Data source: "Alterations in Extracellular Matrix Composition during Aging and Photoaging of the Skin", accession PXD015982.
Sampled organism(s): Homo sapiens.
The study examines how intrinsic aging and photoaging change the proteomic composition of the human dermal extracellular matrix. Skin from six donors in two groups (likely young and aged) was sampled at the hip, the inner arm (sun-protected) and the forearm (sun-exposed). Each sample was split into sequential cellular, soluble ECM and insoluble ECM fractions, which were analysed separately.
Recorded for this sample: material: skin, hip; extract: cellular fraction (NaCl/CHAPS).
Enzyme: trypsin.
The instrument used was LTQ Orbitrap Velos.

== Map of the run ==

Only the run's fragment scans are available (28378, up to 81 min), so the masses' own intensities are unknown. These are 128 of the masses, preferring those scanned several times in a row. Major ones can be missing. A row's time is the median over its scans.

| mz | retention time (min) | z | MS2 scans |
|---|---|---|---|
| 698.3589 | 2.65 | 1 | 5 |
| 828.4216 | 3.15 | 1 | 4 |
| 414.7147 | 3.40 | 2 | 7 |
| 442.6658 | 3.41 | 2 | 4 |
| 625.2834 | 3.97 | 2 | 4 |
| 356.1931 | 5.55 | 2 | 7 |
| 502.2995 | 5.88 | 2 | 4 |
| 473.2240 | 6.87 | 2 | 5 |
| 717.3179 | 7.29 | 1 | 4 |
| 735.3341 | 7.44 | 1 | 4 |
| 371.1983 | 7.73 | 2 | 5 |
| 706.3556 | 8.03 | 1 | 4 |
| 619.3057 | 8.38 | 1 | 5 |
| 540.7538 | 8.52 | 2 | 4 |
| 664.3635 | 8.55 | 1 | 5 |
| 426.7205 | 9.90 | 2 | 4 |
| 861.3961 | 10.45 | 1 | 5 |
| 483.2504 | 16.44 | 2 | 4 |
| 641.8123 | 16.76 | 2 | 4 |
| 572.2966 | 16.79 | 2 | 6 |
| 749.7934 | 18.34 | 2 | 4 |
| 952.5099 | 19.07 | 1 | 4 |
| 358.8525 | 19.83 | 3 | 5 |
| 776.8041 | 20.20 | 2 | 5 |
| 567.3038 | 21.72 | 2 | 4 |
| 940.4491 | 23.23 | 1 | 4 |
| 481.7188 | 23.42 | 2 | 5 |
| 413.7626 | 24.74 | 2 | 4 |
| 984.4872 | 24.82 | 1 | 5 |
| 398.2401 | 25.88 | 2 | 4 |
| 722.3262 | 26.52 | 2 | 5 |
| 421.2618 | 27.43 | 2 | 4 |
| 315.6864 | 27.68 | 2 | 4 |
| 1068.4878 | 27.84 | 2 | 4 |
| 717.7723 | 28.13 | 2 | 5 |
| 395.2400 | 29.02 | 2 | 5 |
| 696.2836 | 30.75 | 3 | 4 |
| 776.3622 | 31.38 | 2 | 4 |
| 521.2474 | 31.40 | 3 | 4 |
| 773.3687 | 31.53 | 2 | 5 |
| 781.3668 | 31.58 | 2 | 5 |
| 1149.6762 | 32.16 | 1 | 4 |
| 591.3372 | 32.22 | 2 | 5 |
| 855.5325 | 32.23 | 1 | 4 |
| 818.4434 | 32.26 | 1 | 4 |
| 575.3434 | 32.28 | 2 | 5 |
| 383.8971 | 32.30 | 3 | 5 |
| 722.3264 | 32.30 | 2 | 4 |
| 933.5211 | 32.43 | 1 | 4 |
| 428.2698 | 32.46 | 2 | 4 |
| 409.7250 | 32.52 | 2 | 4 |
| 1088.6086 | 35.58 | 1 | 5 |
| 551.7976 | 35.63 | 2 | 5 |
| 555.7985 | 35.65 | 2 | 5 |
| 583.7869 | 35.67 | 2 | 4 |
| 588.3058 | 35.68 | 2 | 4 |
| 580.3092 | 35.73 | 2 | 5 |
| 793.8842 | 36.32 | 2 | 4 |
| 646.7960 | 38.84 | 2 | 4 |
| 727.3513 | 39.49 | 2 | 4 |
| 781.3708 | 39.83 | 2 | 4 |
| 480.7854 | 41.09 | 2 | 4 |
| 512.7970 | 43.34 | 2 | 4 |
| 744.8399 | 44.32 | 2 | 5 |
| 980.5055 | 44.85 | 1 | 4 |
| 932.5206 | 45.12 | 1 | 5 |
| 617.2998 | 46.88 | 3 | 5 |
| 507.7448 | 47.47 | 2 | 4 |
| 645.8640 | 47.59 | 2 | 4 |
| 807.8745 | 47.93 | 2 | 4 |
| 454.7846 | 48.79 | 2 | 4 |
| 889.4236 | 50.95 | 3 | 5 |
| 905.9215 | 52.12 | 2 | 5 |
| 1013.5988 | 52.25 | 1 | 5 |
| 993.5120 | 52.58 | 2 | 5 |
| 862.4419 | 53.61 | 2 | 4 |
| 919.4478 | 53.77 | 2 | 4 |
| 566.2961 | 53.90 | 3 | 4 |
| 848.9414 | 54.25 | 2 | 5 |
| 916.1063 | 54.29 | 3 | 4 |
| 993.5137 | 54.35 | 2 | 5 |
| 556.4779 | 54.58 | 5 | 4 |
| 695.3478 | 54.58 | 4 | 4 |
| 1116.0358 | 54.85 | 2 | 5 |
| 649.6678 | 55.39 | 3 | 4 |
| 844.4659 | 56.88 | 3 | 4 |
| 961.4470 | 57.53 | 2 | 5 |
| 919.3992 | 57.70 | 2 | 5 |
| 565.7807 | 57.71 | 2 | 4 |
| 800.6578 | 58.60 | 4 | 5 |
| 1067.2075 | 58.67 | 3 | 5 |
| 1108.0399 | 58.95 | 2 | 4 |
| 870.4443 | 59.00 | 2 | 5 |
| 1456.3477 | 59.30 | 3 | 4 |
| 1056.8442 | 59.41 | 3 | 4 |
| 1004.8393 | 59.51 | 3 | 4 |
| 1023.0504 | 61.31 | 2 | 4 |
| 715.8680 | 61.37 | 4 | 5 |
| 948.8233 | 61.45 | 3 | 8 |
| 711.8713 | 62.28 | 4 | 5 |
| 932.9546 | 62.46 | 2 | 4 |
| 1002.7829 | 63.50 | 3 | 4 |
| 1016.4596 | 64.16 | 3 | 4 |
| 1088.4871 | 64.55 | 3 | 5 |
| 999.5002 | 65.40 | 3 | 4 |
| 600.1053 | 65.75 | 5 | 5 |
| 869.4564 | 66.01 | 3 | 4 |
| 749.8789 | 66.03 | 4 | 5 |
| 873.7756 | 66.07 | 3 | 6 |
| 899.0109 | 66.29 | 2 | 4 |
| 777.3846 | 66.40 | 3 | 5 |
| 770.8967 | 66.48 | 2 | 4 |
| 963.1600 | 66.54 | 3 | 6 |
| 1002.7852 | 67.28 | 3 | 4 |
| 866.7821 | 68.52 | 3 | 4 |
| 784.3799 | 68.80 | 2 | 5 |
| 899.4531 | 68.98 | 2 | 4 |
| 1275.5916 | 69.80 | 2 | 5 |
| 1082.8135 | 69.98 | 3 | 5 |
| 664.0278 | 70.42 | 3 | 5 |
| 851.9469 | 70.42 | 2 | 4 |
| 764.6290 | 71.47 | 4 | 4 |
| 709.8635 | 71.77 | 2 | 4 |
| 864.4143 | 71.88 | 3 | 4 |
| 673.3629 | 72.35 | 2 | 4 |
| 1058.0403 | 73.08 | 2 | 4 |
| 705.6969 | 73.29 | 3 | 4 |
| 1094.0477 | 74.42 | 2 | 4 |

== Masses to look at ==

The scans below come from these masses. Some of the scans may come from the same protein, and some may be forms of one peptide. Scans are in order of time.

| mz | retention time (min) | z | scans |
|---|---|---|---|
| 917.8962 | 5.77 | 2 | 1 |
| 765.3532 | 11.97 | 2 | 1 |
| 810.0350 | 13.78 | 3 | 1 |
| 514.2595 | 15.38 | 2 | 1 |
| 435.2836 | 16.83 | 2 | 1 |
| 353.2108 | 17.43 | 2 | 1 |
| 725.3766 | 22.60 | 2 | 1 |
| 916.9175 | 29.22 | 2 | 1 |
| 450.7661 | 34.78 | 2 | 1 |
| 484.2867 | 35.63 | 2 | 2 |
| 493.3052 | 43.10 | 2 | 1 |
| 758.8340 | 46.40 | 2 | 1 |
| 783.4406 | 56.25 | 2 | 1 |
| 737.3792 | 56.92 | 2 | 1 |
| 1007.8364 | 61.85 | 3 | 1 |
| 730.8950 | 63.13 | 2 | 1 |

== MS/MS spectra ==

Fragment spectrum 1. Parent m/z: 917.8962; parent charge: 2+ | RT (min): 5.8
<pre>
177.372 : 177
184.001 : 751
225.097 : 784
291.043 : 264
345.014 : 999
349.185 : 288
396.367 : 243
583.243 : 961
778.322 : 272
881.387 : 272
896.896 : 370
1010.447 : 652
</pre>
Fragment matches: 349.19 -> y3, 1010.45 -> y10, 225.10 -> b2, 881.39 -> b8, 778.32 -> b15-NH3++
Possible identities:
* SHQEDRAGHGHSADSSR with an M+1 precursor 0.35
* SHQ[Deamidated]EDRAGHGHSADSSR 0.30
The extra dalton could be deamidation or an isotope peak.
Protein: Filaggrin (FLG, P20930), if the peptide is right

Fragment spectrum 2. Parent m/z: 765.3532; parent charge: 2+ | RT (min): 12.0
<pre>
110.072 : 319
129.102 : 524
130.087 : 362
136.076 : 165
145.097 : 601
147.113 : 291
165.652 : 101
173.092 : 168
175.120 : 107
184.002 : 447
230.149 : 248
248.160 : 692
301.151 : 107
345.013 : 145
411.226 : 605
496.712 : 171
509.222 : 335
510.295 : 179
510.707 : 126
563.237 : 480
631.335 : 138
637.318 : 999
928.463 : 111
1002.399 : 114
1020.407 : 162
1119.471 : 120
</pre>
Fragment matches: 147.11 -> y1, 248.16 -> y2, 411.23 -> y3, 510.30 -> y4, 928.46 -> y8, 173.09 -> b2, 301.15 -> b3, 1020.41 -> b10, 510.71 -> b10++, 1119.47 -> b11, 129.10 -> y1-H2O, 130.09 -> y1-NH3, 230.15 -> y2-H2O, 1002.40 -> b10-H2O, 145.10 -> a2, 110.07 -> Imm-H, 136.08 -> Imm-Y
Possible identities:
* TAQEGDHGSHVYTK 0.99
Protein: Alpha-2-macroglobulin (A2M, P01023)

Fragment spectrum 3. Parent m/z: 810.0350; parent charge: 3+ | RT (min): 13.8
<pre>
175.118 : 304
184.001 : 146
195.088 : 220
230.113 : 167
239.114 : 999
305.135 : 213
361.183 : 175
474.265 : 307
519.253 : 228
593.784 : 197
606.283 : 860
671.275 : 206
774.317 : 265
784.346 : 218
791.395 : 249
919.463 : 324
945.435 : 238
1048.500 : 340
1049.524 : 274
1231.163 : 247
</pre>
Fragment matches: 175.12 -> y1, 361.18 -> y3, 519.25 -> y5, 606.28 -> y6, 239.11 -> b2, 230.11 -> internal-TQ
Possible identities:
* HTQTSSGGQAASSHEQARSSAGER with an M+1 precursor 0.20
* HTQTSSGGQAASSHEQ[Deamidated]ARSSAGER 0.15
* HTQ[Deamidated]TSSGGQAASSHEQARSSAGER 0.15
* HTQTSSGGQ[Deamidated]AASSHEQARSSAGER 0.10
The extra dalton could be deamidation or an isotope peak.
Protein: Filaggrin (FLG, P20930), if the peptide is right

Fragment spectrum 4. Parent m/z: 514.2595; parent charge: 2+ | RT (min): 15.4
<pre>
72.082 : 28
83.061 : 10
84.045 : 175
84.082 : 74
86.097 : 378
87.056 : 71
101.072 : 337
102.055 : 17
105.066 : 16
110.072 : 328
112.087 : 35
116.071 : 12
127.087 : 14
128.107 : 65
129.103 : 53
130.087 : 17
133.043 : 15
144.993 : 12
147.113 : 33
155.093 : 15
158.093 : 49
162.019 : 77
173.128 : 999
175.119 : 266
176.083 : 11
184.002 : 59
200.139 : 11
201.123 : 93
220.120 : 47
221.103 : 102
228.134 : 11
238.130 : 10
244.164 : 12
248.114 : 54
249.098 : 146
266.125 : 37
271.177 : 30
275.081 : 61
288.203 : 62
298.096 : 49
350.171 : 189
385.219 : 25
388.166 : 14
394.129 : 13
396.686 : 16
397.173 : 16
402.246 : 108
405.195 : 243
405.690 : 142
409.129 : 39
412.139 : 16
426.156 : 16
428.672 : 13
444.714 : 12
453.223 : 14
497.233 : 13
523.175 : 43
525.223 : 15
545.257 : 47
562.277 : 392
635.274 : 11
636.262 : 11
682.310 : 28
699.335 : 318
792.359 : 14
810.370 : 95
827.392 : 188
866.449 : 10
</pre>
Fragment matches: 175.12 -> y1, 288.20 -> y2, 402.25 -> y3, 562.28 -> y4, 699.34 -> y5, 350.17 -> y5++, 827.39 -> y6, 201.12 -> b2, 158.09 -> y1-NH3, 271.18 -> y2-NH3, 385.22 -> y3-NH3, 682.31 -> y5-NH3, 810.37 -> y6-NH3, 405.69 -> y6-NH3++, 173.13 -> a2, 200.14 -> internal-NI-CO, 228.13 -> internal-NI, 238.13 -> internal-QH-CO, 266.13 -> internal-QH, 275.08 -> internal-C[Carbamidomethyl]N, 298.10 -> internal-HC[Carbamidomethyl], 388.17 -> internal-C[Carbamidomethyl]NI, 412.14 -> internal-HC[Carbamidomethyl]N, 426.16 -> internal-QHC[Carbamidomethyl], 525.22 -> internal-HC[Carbamidomethyl]NI, 84.05 -> Imm-Q-NH3, 86.10 -> Imm-L/I, 87.06 -> Imm-N, 101.07 -> Imm-Q, 110.07 -> Imm-H, 112.09 -> Imm-R-NH3, 133.04 -> Imm-C(cam)
Possible identities:
* SIQHC[Carbamidomethyl]NIR 0.99
Protein: Fibrillin-1 (FBN1, P35555)

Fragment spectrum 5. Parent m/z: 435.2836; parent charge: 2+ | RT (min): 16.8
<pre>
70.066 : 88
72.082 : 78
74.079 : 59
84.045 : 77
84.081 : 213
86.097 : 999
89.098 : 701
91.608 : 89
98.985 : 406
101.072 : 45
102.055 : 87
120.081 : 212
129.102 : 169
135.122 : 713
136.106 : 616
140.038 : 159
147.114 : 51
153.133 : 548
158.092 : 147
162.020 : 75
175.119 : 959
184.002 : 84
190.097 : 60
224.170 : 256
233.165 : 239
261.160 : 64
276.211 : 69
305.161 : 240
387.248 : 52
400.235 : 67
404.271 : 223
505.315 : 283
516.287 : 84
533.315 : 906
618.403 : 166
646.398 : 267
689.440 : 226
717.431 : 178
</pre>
Fragment matches: 153.13 -> y1, 224.17 -> y2, 533.32 -> b4, 646.40 -> b5, 717.43 -> b6, 135.12 -> y1-H2O, 136.11 -> y1-NH3, 516.29 -> b4-NH3, 102.06 -> a1, 505.32 -> a4, 618.40 -> a5, 689.44 -> a6, 404.27 -> internal-QR[Label:13C(6)]I, 84.05 -> Imm-E-H2O, 86.10 -> Imm-L/I, 101.07 -> Imm-Q
Possible identities:
* EQR[Label:13C(6)]ILAK[Label:13C(6)] 0.95
Protein: Fibrous sheath-interacting protein 2 (FSIP2, Q5CZC0)

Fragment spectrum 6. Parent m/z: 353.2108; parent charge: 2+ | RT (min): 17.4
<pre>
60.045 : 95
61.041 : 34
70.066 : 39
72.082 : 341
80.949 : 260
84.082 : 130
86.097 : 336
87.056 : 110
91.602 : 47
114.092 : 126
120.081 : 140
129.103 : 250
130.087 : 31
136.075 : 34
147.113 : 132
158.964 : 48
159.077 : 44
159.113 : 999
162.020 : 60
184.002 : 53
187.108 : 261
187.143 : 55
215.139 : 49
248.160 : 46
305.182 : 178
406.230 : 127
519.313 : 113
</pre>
Fragment matches: 147.11 -> y1, 248.16 -> y2, 305.18 -> y3, 406.23 -> y4, 519.31 -> y5, 187.11 -> b2, 129.10 -> y1-H2O, 130.09 -> y1-NH3, 60.05 -> a1, 159.11 -> a2, 159.08 -> internal-TG, 187.14 -> internal-LT-CO, 215.14 -> internal-LT, 72.08 -> Imm-V, 84.08 -> Imm-K-NH3, 86.10 -> Imm-L/I
Possible identities:
* SVLTGTK 0.99
Protein: Perilipin-4 (PLIN4, Q96Q06)

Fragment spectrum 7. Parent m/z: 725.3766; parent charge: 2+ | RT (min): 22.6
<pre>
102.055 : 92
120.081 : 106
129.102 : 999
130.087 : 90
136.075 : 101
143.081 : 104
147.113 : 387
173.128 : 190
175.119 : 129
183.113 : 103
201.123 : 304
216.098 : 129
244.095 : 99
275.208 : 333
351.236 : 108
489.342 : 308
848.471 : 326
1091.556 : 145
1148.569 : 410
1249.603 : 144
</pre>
Fragment matches: 147.11 -> y1, 275.21 -> y2, 489.34 -> y4, 848.47 -> y7, 1091.56 -> y10, 1148.57 -> y11, 1249.60 -> y12, 201.12 -> b2, 129.10 -> y1-H2O, 130.09 -> y1-NH3, 183.11 -> b2-H2O, 173.13 -> a2, 216.10 -> internal-TGG, 244.10 -> internal-GGE, 102.06 -> Imm-E
Possible identities:
* ISTGGGETEETLKK 0.99
Protein: Periostin (POSTN, Q15063)

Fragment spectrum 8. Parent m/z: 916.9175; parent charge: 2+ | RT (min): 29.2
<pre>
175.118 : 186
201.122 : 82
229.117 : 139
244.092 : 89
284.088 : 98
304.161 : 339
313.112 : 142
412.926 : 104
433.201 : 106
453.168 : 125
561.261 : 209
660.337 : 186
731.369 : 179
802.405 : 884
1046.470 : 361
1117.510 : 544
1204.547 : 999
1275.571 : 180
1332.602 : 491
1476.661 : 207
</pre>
Fragment matches: 175.12 -> y1, 304.16 -> y2, 433.20 -> y3, 561.26 -> y4, 660.34 -> y5, 731.37 -> y6, 802.41 -> y7, 1046.47 -> y9, 1117.51 -> y10, 1204.55 -> y11, 1275.57 -> y12, 1332.60 -> y13, 1476.66 -> y15, 229.12 -> b2, 201.12 -> a2, 244.09 -> internal-DQ
Possible identities:
* LDQGSGASAEDAAVQEER 0.99
Protein: Perilipin-4 (PLIN4, Q96Q06)

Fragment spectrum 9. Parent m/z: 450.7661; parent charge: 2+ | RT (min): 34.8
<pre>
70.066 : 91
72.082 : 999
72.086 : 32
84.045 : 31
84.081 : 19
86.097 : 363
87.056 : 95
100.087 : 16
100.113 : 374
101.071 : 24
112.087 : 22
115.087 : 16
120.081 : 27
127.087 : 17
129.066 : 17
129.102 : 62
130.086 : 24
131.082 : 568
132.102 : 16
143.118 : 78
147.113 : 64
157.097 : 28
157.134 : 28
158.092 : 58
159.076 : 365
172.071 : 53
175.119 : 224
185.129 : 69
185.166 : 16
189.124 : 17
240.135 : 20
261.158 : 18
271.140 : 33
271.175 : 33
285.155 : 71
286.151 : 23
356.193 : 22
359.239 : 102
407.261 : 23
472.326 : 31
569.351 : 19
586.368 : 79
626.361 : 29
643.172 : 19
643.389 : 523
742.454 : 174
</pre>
Fragment matches: 175.12 -> y1, 359.24 -> y3, 472.33 -> y4, 586.37 -> y5, 643.39 -> y6, 742.45 -> y7, 159.08 -> b2, 158.09 -> y1-NH3, 271.18 -> y2-NH3, 626.36 -> y6-NH3, 240.14 -> b3-H2O, 131.08 -> a2, 129.10 -> internal-VG-CO, 157.10 -> internal-VG, 157.13 -> internal-LA-CO, 172.07 -> internal-GN, 185.13 -> internal-LA, 271.14 -> internal-VGN, 285.16 -> internal-GNL, 356.19 -> internal-GNLA, 72.08 -> Imm-V, 86.10 -> Imm-L/I, 87.06 -> Imm-N, 112.09 -> Imm-R-NH3
Possible identities:
* SAVGNLALR 0.99
Protein: Olfactomedin-like protein 1 (OLFML1, Q6UWY5)

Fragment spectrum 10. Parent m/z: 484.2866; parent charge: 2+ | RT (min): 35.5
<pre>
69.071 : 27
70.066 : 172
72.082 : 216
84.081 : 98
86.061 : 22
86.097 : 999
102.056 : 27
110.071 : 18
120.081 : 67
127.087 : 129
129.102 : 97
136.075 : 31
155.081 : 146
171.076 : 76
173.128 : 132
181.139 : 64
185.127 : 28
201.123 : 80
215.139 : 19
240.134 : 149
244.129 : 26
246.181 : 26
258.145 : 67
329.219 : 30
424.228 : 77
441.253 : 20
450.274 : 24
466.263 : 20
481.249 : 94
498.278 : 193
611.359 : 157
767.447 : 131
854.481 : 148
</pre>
Fragment matches: 181.14 -> y1, 441.25 -> y3, 498.28 -> y4, 611.36 -> y5, 767.45 -> y7, 854.48 -> y8, 201.12 -> b2, 258.15 -> b3, 424.23 -> y3-NH3, 481.25 -> y4-NH3, 240.13 -> b3-H2O, 173.13 -> a2, 127.09 -> internal-GP-CO, 155.08 -> internal-GP, 244.13 -> internal-SGV, 70.07 -> Imm-P, 72.08 -> Imm-V, 86.10 -> Imm-L/I, 136.08 -> Imm-Y
Possible identities:
* ISGVIGPYR[Label:13C(6)] 0.99
Protein: Laminin subunit beta-1 (LAMB1, P07942)

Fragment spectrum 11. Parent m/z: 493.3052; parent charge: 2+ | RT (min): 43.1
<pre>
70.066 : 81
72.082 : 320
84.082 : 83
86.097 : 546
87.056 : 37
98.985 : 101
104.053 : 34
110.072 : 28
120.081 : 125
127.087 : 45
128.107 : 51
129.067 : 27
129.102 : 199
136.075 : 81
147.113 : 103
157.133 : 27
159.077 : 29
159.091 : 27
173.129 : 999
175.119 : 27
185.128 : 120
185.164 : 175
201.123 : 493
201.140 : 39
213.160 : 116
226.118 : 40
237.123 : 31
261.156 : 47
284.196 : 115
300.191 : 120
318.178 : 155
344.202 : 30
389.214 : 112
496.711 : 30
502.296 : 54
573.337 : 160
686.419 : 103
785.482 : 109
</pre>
Fragment matches: 147.11 -> y1, 261.16 -> y2, 318.18 -> y3, 389.21 -> y4, 502.30 -> y5, 573.34 -> y6, 686.42 -> y7, 785.48 -> y8, 201.12 -> b2, 300.19 -> b3, 129.10 -> y1-H2O, 173.13 -> a2, 129.07 -> internal-AG, 157.13 -> internal-IA-CO, 185.13 -> internal-IA, 185.16 -> internal-IV-CO, 213.16 -> internal-IV, 284.20 -> internal-VIA, 72.08 -> Imm-V, 84.08 -> Imm-K-NH3, 86.10 -> Imm-L/I, 87.06 -> Imm-N
Possible identities:
* SIVIALAGNK 0.99
Protein: Ras-related protein Rab-5B (RAB5B, P61020)

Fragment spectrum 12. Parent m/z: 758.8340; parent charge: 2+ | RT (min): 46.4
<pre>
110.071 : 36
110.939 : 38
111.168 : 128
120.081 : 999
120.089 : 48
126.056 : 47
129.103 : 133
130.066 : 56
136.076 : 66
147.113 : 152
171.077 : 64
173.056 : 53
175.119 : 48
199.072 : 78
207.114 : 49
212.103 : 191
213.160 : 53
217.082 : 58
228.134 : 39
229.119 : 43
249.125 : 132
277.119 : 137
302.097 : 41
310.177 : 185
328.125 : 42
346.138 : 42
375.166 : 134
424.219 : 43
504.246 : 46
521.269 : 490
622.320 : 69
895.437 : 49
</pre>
Fragment matches: 147.11 -> y1, 310.18 -> y2, 424.22 -> y3, 521.27 -> y4, 622.32 -> y5, 895.44 -> y7, 217.08 -> b2, 129.10 -> y1-H2O, 504.25 -> y4-NH3, 199.07 -> b2-H2O, 346.14 -> b3-H2O, 212.10 -> internal-PN, 249.13 -> internal-FE-CO, 277.12 -> internal-FE, 375.17 -> internal-SWT, 120.08 -> Imm-F, 136.08 -> Imm-Y
Possible identities:
* ESFEESWTPNYK 0.99
Protein: Collagen triple helix repeat-containing protein 1 (CTHRC1, Q96CG8)

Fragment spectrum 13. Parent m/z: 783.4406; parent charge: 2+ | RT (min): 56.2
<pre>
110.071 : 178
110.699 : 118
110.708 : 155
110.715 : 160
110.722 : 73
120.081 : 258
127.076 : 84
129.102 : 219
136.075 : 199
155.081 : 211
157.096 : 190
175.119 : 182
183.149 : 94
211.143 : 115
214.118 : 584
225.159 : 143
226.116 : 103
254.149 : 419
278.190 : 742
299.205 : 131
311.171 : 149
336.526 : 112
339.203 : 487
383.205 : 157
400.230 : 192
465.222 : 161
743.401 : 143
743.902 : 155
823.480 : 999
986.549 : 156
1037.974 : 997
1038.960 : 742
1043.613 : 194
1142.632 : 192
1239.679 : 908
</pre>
Fragment matches: 175.12 -> y1, 400.23 -> y4, 823.48 -> y9, 986.55 -> y10, 1142.63 -> y12, 1239.68 -> y13, 157.10 -> b2, 214.12 -> b3, 743.40 -> b8, 383.21 -> y4-NH3, 129.10 -> a2, 155.08 -> internal-PG, 183.15 -> internal-LP-CO, 211.14 -> internal-LP, 254.15 -> internal-PGV, 311.17 -> internal-PGGV, 339.20 -> internal-LPGA, 136.08 -> Imm-Y
Possible identities:
* GVGLPGVYPGGVLPGAR 0.99
Protein: Elastin (ELN, P15502)

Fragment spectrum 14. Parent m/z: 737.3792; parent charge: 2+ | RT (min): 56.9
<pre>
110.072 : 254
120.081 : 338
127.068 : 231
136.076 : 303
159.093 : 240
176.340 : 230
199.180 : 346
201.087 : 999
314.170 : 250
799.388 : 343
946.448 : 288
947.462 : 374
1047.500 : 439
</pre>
Fragment matches: 799.39 -> y6, 946.45 -> y7, 1047.50 -> y8, 201.09 -> b2, 314.17 -> b3, 110.07 -> Imm-H, 120.08 -> Imm-F
Possible identities:
* EALLTFMEQVHR 0.90
Protein: Adipocyte enhancer-binding protein 1 (AEBP1, Q8IUX7)

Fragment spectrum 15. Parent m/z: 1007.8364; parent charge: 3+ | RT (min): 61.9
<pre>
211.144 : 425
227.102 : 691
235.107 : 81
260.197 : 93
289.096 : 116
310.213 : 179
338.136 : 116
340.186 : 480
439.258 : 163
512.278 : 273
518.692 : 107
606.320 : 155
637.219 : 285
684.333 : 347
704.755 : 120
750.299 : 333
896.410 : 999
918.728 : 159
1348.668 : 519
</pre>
Fragment matches: no ion series assigned
Possible identities: unknown

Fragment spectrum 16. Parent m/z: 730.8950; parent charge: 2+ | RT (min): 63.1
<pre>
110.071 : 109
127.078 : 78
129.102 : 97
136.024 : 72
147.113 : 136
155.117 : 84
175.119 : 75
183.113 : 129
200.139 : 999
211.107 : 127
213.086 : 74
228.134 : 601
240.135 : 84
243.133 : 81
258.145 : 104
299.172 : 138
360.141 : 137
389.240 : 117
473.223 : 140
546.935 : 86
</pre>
Fragment matches: no ion series assigned
Possible identities: no reliable match

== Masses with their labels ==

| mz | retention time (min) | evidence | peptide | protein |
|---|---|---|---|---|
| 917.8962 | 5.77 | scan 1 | SHQEDRAGHGHSADSSR with an M+1 precursor (only a guess) | FLG, if the peptide is right |
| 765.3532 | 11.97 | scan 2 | TAQEGDHGSHVYTK | A2M |
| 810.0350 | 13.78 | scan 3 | HTQTSSGGQAASSHEQARSSAGER with an M+1 precursor (only a guess) | FLG, if the peptide is right |
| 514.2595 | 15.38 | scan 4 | SIQHC[Carbamidomethyl]NIR | FBN1 |
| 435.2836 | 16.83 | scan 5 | EQR[Label:13C(6)]ILAK[Label:13C(6)] | FSIP2 |
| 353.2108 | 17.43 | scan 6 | SVLTGTK | PLIN4 |
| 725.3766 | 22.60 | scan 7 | ISTGGGETEETLKK | POSTN |
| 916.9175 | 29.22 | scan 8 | LDQGSGASAEDAAVQEER | PLIN4 |
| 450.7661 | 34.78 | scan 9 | SAVGNLALR | OLFML1 |
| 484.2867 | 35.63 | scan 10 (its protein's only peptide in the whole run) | ISGVIGPYR[Label:13C(6)] | LAMB1 (rests on one peptide) |
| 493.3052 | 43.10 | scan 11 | SIVIALAGNK | RAB5B |
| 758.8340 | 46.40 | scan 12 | ESFEESWTPNYK | CTHRC1 |
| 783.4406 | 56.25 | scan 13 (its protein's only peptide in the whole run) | GVGLPGVYPGGVLPGAR | ELN (rests on one peptide) |
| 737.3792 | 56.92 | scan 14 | EALLTFMEQVHR | AEBP1 |
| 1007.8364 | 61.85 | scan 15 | unknown | - |
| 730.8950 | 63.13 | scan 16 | unknown | - |

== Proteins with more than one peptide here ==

- Scans 6 and 8: 2 peptides of Perilipin-4 (PLIN4, Q96Q06). These scans cover residues 493-499 and 1248-1265 of its 1371 residues.